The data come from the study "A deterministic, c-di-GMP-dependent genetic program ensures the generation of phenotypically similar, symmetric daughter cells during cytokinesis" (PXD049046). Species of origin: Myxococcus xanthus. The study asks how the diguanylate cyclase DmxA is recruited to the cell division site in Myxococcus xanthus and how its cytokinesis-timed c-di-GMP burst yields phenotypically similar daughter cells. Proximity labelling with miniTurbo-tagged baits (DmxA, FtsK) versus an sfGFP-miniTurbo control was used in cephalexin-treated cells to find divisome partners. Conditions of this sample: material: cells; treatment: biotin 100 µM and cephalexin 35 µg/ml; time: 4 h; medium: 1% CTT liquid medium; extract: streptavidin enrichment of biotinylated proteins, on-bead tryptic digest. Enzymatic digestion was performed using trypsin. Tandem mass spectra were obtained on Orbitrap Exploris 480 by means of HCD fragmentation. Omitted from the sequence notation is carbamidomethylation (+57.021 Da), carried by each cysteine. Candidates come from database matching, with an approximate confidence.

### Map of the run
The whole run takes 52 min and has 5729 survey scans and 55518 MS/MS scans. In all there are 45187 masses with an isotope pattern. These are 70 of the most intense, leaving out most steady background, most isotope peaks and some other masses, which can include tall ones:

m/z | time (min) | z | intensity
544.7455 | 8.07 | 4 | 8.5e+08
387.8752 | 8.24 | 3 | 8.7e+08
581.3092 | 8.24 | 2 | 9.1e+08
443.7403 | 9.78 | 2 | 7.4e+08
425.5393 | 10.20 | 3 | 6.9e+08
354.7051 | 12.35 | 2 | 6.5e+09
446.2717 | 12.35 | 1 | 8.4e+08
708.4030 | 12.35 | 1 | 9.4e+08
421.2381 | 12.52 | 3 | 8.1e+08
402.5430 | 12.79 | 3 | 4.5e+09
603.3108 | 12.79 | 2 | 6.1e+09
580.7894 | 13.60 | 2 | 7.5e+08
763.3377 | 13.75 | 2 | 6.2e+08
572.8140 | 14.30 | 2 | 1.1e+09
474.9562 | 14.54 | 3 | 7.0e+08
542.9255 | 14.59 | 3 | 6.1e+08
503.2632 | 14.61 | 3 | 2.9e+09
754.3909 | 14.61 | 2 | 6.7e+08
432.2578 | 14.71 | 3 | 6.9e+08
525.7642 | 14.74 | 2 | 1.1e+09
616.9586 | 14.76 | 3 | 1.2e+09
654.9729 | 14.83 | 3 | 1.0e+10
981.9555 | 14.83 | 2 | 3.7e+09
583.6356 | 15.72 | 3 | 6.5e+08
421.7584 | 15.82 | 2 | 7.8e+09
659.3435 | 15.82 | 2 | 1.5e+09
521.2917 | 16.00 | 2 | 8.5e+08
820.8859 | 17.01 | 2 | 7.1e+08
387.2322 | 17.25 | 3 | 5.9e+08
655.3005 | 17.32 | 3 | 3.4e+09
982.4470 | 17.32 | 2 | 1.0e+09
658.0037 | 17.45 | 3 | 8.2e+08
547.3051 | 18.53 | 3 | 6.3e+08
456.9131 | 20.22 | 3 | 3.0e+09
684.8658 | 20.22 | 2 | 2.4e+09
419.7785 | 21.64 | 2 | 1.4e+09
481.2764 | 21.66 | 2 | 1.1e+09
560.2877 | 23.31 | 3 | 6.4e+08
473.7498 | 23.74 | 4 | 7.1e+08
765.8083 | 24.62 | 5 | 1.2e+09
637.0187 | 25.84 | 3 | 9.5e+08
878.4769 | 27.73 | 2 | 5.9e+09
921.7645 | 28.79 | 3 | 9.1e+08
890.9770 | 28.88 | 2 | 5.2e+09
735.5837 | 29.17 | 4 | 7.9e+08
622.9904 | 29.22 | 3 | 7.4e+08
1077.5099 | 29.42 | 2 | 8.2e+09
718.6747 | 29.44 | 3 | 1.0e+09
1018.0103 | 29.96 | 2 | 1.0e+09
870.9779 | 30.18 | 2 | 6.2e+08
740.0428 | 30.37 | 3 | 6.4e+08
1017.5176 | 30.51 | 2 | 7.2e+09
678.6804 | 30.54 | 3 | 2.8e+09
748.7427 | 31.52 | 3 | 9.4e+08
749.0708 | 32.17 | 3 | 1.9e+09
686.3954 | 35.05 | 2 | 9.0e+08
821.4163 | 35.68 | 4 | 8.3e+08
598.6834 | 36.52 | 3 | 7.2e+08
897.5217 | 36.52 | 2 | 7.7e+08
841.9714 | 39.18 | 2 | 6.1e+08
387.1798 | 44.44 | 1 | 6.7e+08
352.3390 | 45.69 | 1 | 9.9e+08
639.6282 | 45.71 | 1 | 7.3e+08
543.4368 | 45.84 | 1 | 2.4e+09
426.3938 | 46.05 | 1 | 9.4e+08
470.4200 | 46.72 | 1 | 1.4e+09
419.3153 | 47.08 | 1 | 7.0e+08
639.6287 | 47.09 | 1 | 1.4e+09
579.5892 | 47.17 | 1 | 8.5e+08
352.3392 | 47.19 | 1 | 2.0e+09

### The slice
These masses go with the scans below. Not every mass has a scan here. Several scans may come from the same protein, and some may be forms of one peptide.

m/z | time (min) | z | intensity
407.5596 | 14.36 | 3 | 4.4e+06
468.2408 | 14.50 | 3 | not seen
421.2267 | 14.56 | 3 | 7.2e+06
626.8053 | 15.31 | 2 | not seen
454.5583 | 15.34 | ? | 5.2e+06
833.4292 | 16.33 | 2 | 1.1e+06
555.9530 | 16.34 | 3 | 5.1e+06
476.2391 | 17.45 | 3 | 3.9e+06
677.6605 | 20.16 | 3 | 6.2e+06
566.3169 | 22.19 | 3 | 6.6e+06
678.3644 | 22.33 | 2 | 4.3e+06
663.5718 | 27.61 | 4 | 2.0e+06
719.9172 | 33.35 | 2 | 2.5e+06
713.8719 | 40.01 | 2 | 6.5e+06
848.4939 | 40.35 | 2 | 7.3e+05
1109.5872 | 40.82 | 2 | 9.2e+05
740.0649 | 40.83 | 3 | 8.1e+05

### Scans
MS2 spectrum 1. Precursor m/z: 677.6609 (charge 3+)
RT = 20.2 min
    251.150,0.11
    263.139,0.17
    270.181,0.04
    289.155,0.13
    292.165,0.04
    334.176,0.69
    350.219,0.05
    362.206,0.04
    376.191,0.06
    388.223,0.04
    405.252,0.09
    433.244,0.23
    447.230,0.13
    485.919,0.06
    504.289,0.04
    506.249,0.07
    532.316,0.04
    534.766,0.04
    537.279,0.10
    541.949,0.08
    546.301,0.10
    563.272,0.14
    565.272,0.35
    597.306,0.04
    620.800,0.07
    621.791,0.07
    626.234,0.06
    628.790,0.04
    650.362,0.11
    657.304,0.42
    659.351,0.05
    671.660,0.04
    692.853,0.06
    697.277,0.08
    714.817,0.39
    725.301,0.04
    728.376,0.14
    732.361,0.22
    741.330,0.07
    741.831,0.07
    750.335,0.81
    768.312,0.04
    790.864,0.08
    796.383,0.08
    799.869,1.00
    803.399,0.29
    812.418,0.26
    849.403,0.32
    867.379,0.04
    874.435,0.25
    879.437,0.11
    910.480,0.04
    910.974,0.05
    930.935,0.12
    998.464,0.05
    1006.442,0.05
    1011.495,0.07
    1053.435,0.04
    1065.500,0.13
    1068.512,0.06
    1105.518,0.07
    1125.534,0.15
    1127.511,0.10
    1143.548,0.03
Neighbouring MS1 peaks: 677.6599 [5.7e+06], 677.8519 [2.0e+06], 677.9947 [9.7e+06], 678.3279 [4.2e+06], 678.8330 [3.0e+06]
Annotation: nothing assigned
Hits: no peptide assigned

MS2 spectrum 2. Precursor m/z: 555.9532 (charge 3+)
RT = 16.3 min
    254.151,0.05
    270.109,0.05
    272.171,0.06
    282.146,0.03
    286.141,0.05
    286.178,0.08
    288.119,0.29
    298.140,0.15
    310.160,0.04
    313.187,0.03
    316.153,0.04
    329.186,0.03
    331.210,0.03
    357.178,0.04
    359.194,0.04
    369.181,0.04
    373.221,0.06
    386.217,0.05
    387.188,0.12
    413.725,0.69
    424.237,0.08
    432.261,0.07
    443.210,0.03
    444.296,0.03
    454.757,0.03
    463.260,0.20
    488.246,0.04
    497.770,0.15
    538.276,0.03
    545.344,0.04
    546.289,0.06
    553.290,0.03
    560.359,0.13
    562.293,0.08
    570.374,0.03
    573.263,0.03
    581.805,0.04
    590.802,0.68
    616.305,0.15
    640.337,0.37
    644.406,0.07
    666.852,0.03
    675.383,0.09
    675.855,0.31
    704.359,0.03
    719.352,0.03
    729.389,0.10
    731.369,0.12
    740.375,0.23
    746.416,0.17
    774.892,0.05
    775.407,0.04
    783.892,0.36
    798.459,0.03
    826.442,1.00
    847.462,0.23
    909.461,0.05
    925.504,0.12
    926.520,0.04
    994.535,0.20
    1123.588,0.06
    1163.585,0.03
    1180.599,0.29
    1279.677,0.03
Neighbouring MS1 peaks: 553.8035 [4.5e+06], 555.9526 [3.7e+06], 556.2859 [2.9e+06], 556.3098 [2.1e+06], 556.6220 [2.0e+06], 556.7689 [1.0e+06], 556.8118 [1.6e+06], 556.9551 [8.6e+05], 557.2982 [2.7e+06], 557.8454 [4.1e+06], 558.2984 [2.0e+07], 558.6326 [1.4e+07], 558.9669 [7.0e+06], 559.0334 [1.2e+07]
Annotation: {"y(11) 2+": 590.802, "y(12) 2+": 640.337, "y(15) 2+": 783.892, "y(13) 2+": 675.855, "y(11)": 1180.599, "int. SEA": 288.119, "y(14) 2+": 740.375, "y(8)": 847.462, "y(9)": 994.535, "y(7)": 746.416, "y(9) 2+": 497.770, "b(3)-H2O": 298.140, "y(5)": 560.359, "y(14)-H2O 2+": 731.369, "b(4)": 387.188, "y(7)-NH3": 729.389, "y(6)": 675.383, "y(10) 2+": 562.293, "y(8) 2+": 424.237, "y(4)": 432.261, "y(10)": 1123.588, "y(5)-NH3 2+": 272.171, "int. SEA-H2O": 270.109, "y(15)-H2O 2+": 774.892, "int. VGE": 286.141, "y(11)-H2O 2+": 581.805, "a(4)": 359.194, "b(3)": 316.153, "int. EAVG": 357.178, "b(4)-H2O": 369.181, "y(12)": 1279.677, "y(13)-H2O 2+": 666.852, "y(6)-H2O 2+": 329.186, "y(11)-NH3": 1163.585, "y(3)": 331.210, "y(10)-H2O 2+": 553.290}
Hits:
  VSEAVGEFTADKTVGR (prob. 0.99)
Likely co-fragmented peptide: SVVPLQDTPR (2+, m/z 556.31): b(3) 286.178, y(3) 373.221, y(4) 488.246, y(5) 616.305, y(7) 826.442

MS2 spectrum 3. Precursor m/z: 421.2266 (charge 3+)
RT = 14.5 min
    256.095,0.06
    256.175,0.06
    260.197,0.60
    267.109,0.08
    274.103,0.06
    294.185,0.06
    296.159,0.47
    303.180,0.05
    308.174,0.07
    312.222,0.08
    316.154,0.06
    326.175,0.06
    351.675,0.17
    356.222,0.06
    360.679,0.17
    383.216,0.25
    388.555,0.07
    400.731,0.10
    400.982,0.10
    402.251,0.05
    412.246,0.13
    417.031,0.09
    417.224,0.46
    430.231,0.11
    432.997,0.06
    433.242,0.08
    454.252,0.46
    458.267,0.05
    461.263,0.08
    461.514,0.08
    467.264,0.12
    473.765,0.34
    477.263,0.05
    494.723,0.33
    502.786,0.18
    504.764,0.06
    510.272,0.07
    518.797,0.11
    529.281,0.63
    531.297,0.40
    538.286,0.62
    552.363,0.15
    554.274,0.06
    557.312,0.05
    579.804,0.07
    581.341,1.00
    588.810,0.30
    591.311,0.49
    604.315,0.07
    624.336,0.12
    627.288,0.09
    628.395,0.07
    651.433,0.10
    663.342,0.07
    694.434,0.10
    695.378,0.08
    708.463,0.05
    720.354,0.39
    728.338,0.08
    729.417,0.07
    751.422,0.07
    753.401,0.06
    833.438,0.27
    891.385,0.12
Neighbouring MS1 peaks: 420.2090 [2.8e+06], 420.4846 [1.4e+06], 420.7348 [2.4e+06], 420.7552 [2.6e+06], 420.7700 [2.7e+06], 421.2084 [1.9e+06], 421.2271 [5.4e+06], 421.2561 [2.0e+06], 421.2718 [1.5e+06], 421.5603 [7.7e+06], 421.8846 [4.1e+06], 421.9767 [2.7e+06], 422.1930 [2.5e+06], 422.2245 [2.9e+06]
Annotation: {"y(9)-H2O 2+": 529.281, "y(9) 2+": 538.286, "y(5)": 591.311, "y(5) 2+": 296.159, "y(4)": 454.252, "y(7) 2+": 417.224, "y(6)": 720.354, "y(8) 2+": 473.765, "y(7)": 833.438, "y(3)": 383.216, "y(6)-H2O 2+": 351.675, "y(6) 2+": 360.679, "int. EH": 267.109, "b(3)": 316.154}
Hits:
  SVELLEHAHAR (prob. 0.99)

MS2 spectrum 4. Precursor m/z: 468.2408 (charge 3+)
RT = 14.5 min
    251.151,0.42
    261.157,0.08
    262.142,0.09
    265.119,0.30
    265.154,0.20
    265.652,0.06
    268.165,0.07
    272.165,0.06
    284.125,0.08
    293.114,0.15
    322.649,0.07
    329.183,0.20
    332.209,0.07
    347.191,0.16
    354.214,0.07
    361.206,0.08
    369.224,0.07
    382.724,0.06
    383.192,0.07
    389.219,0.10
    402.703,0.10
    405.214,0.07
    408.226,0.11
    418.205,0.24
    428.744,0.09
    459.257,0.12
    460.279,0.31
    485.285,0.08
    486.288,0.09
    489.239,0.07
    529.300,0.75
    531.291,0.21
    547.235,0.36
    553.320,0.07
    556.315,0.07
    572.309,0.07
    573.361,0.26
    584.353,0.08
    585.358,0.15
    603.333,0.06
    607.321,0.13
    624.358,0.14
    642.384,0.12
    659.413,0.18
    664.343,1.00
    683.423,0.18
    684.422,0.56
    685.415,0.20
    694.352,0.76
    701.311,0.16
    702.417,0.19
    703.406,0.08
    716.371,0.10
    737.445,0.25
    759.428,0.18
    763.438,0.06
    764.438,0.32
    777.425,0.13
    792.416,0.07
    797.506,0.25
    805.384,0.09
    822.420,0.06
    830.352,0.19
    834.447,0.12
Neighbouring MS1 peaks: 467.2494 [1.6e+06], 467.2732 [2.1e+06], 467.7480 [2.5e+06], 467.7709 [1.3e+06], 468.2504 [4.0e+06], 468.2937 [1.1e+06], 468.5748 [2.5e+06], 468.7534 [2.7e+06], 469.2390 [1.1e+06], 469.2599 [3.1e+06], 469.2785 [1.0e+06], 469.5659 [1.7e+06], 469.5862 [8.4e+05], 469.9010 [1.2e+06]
Annotation: {"b(5)": 547.235, "y(4)": 460.279, "b(5)-H2O 2+": 265.119, "y(5)": 573.361, "y(3)-H2O": 329.183, "b(8)": 830.352, "y(7)": 759.428, "y(3)": 347.191, "b(7)": 701.311, "y(8) 2+": 428.744, "int. PGE": 284.125, "b(6) 2+": 322.649}
Hits:
  TKSDDPGELIEAK (prob. 0.99)
Likely co-fragmented peptide: TGIGAQFGGK (2+, m/z 468.25): y(3) 261.157, y(4) 408.226, y(6) 607.321, y(7) 664.343, y(8) 777.425, y(9) 834.447

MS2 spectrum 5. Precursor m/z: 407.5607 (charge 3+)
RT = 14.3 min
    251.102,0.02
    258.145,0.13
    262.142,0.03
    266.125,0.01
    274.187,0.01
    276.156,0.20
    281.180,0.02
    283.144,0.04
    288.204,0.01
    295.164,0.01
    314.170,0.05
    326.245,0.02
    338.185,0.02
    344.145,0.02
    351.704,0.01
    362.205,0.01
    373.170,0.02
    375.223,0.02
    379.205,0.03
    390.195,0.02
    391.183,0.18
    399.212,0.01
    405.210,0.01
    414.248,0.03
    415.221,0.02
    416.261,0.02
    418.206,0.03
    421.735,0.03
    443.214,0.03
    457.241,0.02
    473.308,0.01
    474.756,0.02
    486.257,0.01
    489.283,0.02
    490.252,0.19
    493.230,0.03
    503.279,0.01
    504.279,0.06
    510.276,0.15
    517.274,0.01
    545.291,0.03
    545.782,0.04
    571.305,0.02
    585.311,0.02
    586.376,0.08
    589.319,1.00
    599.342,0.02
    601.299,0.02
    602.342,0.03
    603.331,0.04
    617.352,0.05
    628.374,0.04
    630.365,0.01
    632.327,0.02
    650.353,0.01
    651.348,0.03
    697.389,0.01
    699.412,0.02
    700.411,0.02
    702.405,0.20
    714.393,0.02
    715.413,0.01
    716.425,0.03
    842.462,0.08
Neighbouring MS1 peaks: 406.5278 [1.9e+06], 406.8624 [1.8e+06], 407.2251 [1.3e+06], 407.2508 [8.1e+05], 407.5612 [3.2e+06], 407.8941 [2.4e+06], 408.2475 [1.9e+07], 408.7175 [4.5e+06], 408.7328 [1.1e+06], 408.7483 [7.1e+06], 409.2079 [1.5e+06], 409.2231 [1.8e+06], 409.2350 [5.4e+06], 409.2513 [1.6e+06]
Annotation: {"y(7)": 842.462, "y(9)-NH3 2+": 545.782, "y(7) 2+": 421.735, "y(9)-H2O 2+": 545.291, "b(3)": 379.205, "y(2)": 262.142, "y(5)": 632.327, "b(7)-NH3 2+": 415.221, "y(3)": 375.223, "y(4)": 503.279, "y(4)-NH3": 486.257}
Hits:
  LQHPLEQIDK (prob. 0.90)
Likely co-fragmented peptide: LIVVDEK (2+, m/z 408.25): y(2) 276.156, b(3) 326.245, y(3) 391.183, y(4) 490.252, y(5) 589.319, y(6) 702.405

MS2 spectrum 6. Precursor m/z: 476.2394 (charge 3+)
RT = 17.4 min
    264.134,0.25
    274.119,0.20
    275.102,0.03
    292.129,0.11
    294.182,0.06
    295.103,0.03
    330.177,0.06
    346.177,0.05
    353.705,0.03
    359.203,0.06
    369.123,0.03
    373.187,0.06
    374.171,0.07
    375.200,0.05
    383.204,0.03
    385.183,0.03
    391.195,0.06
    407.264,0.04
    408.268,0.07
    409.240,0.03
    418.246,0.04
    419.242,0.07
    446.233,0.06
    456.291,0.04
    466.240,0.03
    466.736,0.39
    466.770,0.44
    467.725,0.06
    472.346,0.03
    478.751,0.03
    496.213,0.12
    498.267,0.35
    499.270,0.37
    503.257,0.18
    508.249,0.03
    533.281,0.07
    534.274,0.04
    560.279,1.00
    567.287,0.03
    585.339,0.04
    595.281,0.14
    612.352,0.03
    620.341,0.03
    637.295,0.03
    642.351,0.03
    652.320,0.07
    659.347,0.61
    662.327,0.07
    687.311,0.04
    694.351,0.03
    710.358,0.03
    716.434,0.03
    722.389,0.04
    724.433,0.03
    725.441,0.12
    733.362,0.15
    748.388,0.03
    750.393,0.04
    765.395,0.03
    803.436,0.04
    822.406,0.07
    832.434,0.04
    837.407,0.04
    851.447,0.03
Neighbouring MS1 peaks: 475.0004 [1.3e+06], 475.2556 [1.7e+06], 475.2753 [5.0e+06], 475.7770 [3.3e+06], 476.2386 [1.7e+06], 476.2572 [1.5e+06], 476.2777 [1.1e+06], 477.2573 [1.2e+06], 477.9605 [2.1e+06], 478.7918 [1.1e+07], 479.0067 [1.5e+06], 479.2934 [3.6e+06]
Annotation: {"y(6)": 733.362, "b(5)": 595.281, "b(4)": 496.213, "y(5)": 662.327, "y(3)": 419.242, "y(4)": 533.281, "y(7)": 832.434, "b(6)": 694.351, "a(5)": 567.287, "b(7) 2+": 383.204, "b(7)": 765.395}
Hits:
  HTEQVVAENPFR (prob. 0.90)

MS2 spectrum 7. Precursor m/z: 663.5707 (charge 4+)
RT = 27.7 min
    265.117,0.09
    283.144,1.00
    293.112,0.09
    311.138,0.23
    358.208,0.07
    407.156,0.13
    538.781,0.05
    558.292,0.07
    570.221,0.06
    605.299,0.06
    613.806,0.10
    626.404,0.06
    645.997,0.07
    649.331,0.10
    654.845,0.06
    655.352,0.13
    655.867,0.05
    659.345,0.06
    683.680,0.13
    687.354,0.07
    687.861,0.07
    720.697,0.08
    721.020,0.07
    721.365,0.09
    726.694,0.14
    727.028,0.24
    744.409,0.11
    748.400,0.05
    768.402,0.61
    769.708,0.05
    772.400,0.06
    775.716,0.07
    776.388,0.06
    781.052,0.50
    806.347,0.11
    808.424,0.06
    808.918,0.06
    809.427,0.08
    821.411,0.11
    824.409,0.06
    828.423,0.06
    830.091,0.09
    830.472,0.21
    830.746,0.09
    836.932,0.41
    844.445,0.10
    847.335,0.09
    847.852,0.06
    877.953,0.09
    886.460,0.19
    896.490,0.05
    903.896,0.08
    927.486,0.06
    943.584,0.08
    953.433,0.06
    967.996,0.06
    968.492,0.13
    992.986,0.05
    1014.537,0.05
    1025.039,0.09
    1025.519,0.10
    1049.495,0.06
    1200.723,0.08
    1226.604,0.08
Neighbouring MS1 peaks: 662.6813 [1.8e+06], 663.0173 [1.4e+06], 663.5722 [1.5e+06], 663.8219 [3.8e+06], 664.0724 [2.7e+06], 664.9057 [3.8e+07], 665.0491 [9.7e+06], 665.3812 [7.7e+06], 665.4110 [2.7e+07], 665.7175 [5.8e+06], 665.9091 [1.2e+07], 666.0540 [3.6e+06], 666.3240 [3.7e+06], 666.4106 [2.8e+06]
Annotation: {"a(2)": 283.144, "y(13) 2+": 768.402, "y(19) 3+": 781.052, "y(14) 2+": 836.932, "y(18) 3+ isotope": 727.028, "b(2)": 311.138, "y(15) 2+": 886.460, "y(18) 3+": 726.694, "y(11) 2+": 655.352, "y(17) 3+": 683.680, "int. YEN": 407.156, "y(16) 2+ isotope": 968.492, "int. YE-CO": 265.117, "int. YE": 293.112, "y(15)-NH3 2+": 877.953, "y(14) 3+": 558.292, "y(3)": 358.208, "y(16) 2+": 967.996, "y(14)-NH3 2+": 828.423, "int. YENY": 570.221, "y(8)": 896.490}
Hits:
  YFYENYVHPEAWRPVLNDNPK (prob. 0.99)

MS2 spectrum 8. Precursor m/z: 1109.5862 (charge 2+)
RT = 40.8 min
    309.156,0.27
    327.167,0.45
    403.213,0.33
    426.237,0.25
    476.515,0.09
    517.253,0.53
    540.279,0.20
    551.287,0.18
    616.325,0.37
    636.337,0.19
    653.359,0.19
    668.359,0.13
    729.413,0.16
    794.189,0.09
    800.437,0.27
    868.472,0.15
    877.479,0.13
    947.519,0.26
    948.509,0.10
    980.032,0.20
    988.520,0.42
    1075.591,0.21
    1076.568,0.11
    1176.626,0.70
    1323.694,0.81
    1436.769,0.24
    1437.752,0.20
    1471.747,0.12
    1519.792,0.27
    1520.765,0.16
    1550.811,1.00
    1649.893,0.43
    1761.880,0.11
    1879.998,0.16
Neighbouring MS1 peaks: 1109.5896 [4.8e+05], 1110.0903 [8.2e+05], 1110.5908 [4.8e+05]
Annotation: {"y(13)": 1550.811, "y(11)": 1323.694, "y(10)": 1176.626, "y(4)": 517.253, "int. PTQ": 327.167, "y(14)": 1649.893, "y(17) 2+": 988.520, "y(5)": 616.325, "y(3)": 403.213, "y(7)": 800.437, "int. PTQ-H2O": 309.156, "y(8)": 947.519, "int. PTQV": 426.237, "y(12)": 1436.769, "y(9)": 1075.591, "int. PTQVN": 540.279, "int. PTQVNL": 653.359, "b(5)-H2O": 551.287, "y(6)": 729.413, "b(8)-H2O": 877.479, "b(6)": 668.359, "b(13)-H2O": 1471.747}
Hits:
  ELPTQVNLFTQFAIVNPMR (prob. 0.99)

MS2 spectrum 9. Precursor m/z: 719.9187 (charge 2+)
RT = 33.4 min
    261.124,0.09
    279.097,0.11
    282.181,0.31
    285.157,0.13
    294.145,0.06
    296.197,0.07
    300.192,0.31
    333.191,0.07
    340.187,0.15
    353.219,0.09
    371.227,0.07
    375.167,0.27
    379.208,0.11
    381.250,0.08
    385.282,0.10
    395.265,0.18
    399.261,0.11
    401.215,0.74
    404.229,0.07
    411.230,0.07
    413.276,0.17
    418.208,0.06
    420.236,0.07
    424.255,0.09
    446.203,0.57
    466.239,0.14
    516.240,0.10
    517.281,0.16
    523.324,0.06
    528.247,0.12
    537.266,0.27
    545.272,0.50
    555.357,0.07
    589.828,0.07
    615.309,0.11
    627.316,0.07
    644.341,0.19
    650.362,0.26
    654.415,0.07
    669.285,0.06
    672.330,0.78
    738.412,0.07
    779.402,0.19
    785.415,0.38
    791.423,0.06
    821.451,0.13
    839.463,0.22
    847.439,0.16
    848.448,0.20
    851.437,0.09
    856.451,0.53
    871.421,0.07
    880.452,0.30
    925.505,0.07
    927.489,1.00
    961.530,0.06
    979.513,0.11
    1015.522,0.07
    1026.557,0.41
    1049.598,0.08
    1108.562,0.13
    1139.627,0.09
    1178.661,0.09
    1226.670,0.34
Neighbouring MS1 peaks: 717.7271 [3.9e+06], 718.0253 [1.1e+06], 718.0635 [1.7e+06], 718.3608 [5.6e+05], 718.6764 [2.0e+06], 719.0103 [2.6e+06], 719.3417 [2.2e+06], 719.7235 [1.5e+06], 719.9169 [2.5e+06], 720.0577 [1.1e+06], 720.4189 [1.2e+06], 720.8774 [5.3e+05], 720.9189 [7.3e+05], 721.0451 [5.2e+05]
Annotation: {"y(9)": 927.489, "y(6)": 672.330, "y(3)": 401.215, "y(8)": 856.451, "y(10)": 1026.557, "y(7)": 785.415, "y(12)": 1226.670, "b(3)": 300.192, "b(3)-H2O": 282.181, "b(4)-H2O": 395.265, "b(4)": 413.276, "y(5)": 615.309, "a(4)": 385.282, "y(4)": 516.240, "b(7)": 654.415, "int. SLVA": 371.227}
Hits:
  VLSLVAALGVDPER (prob. 0.99)
Likely co-fragmented peptide: VPAIQTQTPIEVTEIASGFR (3+, m/z 719.72): y(3) 379.208, b(4) 381.250, y(4) 466.239, y(6) 650.362, b(7) 738.412, y(7) 779.402, b(8) 839.463, y(8) 880.452, y(9) 979.513, b(10) 1049.598, y(10) 1108.562

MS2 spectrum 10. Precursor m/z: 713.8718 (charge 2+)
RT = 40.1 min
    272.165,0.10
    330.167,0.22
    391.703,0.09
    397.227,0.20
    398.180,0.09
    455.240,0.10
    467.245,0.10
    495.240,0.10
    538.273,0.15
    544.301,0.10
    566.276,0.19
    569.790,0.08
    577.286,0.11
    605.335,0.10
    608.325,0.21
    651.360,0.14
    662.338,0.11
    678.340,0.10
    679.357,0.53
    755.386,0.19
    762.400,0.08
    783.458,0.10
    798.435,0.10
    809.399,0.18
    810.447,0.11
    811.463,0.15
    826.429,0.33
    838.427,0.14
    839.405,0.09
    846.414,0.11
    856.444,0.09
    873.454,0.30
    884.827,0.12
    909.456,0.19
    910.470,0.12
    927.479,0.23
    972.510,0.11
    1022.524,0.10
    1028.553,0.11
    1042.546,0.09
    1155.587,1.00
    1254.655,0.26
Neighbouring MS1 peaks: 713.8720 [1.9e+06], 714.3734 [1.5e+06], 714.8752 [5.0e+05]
Annotation: {"b(10)": 1155.587, "b(6)": 679.357, "b(7)": 826.429, "b(11)": 1254.655, "b(8)": 927.479, "int. TLD": 330.167, "int. PNPWL": 608.325, "int. PWL": 397.227, "b(5)": 566.276, "b(8)-H2O": 909.456, "int. PNPWLF": 755.386, "b(7)-NH3": 809.399, "a(6)": 651.360, "b(6)-NH3": 662.338, "int. PNPW": 495.240, "y(3)": 272.165, "a(7)": 798.435}
Hits:
  APNPWLFTLDVPG (prob. 0.99)

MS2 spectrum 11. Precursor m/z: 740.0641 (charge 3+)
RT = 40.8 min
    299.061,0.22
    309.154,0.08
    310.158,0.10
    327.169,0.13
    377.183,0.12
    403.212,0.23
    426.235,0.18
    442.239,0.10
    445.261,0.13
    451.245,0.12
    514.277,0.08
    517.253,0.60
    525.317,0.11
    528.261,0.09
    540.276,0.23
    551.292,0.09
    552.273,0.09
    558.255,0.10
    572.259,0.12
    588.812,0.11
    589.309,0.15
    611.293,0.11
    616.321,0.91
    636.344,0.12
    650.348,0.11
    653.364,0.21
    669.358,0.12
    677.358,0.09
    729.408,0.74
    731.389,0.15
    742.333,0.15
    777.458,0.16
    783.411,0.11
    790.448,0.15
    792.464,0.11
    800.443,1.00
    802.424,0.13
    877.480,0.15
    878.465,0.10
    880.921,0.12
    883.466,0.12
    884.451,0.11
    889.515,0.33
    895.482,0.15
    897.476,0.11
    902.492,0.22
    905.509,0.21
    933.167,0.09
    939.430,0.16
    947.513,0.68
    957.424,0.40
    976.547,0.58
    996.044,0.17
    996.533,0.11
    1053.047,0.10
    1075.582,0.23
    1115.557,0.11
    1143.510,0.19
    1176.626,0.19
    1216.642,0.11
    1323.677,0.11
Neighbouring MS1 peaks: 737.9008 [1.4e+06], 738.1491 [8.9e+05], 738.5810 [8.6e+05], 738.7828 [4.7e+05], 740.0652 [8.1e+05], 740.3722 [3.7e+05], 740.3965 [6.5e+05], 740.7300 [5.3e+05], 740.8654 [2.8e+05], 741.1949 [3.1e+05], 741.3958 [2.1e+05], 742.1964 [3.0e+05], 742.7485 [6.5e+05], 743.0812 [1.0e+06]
Same neutral mass as scan 8, at another charge and at about the same time. Recurring here: scan 8's y(4), y(5), y(6), y(7), y(8), y(9), y(10) and y(11).
Annotation: {"y(7)": 800.443, "y(5)": 616.321, "y(6)": 729.408, "y(8)": 947.513, "y(4)": 517.253, "int. PTQVN": 540.276, "y(3)": 403.212, "y(9)": 1075.582, "int. PTQVNL": 653.364, "y(10)": 1176.626, "int. PTQV": 426.235, "b(8)": 895.482, "b(8)-H2O": 877.480, "y(10) 2+ isotope": 589.309, "int. FTQ": 377.183, "y(7)-NH3": 783.411, "y(11)": 1323.677, "b(6)-H2O": 650.348, "y(10) 2+": 588.812, "b(8)-NH3": 878.465, "b(5)-NH3": 552.273}
Hits:
  ELPTQVNLFTQFAIVNPMR (prob. 0.99)
Likely co-fragmented peptide: SMAAHLMSQWVADQGFLVVK (3+, m/z 740.04): b(6) 611.293, b(7) 742.333, y(8) 905.509, b(9) 957.424, y(9) 976.547, b(10) 1143.510

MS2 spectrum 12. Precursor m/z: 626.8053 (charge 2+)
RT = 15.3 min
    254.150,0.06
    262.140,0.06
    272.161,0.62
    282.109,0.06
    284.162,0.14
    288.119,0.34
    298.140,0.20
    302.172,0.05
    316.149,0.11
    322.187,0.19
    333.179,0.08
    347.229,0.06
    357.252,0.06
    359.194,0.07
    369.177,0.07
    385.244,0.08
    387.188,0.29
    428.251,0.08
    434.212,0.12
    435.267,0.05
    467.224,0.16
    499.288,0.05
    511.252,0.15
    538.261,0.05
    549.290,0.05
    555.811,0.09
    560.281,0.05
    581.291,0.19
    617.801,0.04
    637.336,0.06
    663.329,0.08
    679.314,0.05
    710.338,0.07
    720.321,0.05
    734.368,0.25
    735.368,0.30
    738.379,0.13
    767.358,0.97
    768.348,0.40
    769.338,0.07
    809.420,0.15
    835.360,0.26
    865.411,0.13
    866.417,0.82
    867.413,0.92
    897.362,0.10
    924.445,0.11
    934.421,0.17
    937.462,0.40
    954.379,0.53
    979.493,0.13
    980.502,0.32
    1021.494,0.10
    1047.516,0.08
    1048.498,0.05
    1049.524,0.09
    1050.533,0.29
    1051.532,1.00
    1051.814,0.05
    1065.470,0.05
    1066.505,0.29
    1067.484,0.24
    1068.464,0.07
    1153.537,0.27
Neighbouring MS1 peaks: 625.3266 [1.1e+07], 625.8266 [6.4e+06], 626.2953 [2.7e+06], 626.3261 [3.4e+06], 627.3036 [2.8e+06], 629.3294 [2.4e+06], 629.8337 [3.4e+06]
Compared with scan 2, the neutral mass is about 413.24 Da lighter. Shared peaks include that scan's b(3) and b(4). Shifted by that mass: that scan's y(6) to 262.140 (y(2) here), y(7) to 333.179 (y(3) here), y(9) to 581.291 (y(5) here), y(10) to 710.338 (y(6) here), y(11) to 767.358 (y(7) here).
Annotation: {"y(7)": 767.358, "y(8)": 866.417, "y(9)": 937.462, "int. SEA": 288.119, "b(4)": 387.188, "y(10)": 1066.505, "y(11)": 1153.537, "b(3)-H2O": 298.140, "y(5)": 581.291, "b(3)": 316.149, "y(3)": 333.179, "a(4)": 359.194, "b(4)-H2O": 369.177, "y(6)": 710.338, "y(2)": 262.140, "y(10)-H2O": 1048.498, "prec-H2O 2+": 617.801}
Hits:
  VSEAVGEFTADK (prob. 0.99)
Likely co-fragmented peptide: TVAIMANDSTVK (2+, m/z 625.32): b(3) 272.161, y(3) 347.229, b(4) 385.244, y(5) 549.290, y(6) 663.329, y(7) 734.368, y(8) 865.411, y(10) 1049.524

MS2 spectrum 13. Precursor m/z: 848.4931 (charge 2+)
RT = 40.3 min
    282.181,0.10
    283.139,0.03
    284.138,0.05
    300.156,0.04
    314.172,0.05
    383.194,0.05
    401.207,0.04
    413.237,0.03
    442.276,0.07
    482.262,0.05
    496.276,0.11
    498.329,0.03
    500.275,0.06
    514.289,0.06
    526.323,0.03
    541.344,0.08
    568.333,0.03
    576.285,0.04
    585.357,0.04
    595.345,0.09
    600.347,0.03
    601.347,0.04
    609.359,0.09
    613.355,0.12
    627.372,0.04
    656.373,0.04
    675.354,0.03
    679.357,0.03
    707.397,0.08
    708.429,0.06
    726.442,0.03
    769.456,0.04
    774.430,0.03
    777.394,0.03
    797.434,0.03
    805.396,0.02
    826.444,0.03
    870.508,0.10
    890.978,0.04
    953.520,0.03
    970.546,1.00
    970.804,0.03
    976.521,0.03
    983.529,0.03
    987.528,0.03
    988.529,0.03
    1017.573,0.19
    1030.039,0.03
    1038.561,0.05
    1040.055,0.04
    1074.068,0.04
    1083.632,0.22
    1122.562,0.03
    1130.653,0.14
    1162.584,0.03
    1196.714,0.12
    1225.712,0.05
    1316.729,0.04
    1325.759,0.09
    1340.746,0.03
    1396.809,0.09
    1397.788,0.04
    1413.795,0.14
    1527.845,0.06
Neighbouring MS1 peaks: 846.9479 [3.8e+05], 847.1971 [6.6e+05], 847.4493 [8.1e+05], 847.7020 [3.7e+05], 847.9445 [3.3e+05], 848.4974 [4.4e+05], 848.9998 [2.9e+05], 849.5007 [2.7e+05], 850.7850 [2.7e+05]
Annotation: {"y(8)": 970.546, "y(9)": 1083.632, "y(10)": 1196.714, "b(6)": 613.355, "b(3)-H2O": 282.181, "y(12)": 1396.809, "y(11)": 1325.759, "b(6)-H2O": 595.345, "b(5)": 500.275, "b(7)-H2O": 708.429, "int. AEL": 314.172, "b(5)-H2O": 482.262, "y(4)": 576.285, "a(6)": 585.357, "int. VAE": 300.156, "y(6)": 774.430, "b(7)": 726.442, "int. VAEL": 413.237, "y(8)-NH3": 953.520, "y(5)": 675.354}
Hits:
  VTVAELLPVVVTWNR (prob. 0.99)

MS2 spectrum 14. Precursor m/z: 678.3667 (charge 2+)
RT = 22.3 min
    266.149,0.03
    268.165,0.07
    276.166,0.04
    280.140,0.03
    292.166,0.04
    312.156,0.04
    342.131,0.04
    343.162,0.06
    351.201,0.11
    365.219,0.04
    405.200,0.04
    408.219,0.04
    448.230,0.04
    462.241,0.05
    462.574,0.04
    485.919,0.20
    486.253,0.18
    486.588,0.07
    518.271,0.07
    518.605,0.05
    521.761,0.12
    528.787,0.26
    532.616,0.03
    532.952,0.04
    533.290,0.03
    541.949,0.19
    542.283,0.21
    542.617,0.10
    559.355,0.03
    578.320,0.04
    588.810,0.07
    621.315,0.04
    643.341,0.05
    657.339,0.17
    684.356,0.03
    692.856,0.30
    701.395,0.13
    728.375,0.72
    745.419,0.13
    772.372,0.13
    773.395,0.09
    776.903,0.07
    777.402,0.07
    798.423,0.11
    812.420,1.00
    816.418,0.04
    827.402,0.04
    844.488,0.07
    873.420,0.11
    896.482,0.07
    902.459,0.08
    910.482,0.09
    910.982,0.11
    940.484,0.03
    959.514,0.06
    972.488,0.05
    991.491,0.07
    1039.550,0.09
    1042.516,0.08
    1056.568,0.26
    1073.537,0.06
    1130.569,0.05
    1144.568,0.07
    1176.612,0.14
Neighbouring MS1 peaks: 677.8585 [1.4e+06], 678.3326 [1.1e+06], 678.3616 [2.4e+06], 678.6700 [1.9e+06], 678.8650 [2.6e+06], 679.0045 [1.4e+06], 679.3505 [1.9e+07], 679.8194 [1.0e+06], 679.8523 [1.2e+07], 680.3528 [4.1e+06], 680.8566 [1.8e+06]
Annotation: {"y(10) 2+": 528.787, "y(10)": 1056.568, "y(7)": 745.419, "y(10)-NH3": 1039.550, "y(8)": 844.488, "y(9)": 959.514, "y(11) 2+": 578.320, "y(5)": 559.355}
Hits:
  AEVPDVGEVTLAR (prob. 0.90)

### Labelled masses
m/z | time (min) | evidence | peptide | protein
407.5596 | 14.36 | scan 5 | LQHPLEQIDK | Amidohydrolase-related domain-containing protein (Q1D0W2)
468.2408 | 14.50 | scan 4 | TKSDDPGELIEAK | Amidohydrolase-related domain-containing protein (Q1D0W2)
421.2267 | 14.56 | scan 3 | SVELLEHAHAR | Tetratricopeptide repeat protein (A0A7Y4MR78)
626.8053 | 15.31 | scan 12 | VSEAVGEFTADK | ABC transporter (A0AAE6G174)
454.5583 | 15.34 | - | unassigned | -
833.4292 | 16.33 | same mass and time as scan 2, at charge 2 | VSEAVGEFTADKTVGR | ABC transporter (A0AAE6G174)
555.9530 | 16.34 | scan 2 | VSEAVGEFTADKTVGR | ABC transporter (A0AAE6G174)
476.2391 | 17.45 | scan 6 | HTEQVVAENPFR | Amidohydrolase-related domain-containing protein (Q1D0W2)
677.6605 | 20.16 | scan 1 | unassigned | -
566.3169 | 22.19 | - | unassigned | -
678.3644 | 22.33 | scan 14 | AEVPDVGEVTLAR | Spermidine synthase (Q1D276)
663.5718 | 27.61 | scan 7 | YFYENYVHPEAWRPVLNDNPK | Amidohydrolase-related domain-containing protein (Q1D0W2)
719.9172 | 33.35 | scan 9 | VLSLVAALGVDPER | ABC transporter (A0AAE6G174)
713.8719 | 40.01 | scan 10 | APNPWLFTLDVPG | ABC transporter (A0AAE6G174)
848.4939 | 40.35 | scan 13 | VTVAELLPVVVTWNR | Spermidine synthase (Q1D276)
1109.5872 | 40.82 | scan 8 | ELPTQVNLFTQFAIVNPMR | Amidohydrolase-related domain-containing protein (Q1D0W2)
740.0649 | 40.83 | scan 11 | ELPTQVNLFTQFAIVNPMR | Amidohydrolase-related domain-containing protein (Q1D0W2)

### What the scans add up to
- Scans 2, 9, 10 and 12: 4 peptides of ABC transporter (BHS09_19595, A0AAE6G174). These scans cover residues 285-300, 309-321 and 401-414 of its 500 residues.
- Scans 4, 5, 6, 7, 8 and 11: 5 peptides of Amidohydrolase-related domain-containing protein (MXAN_5572, Q1D0W2). These scans cover residues 243-255, 271-282, 447-467, 582-600 and 642-651 of its 669 residues.
- Scans 13 and 14: 2 peptides of Spermidine synthase (MXAN_5093, Q1D276). These scans cover residues 10-22 and 88-102 of its 227 residues.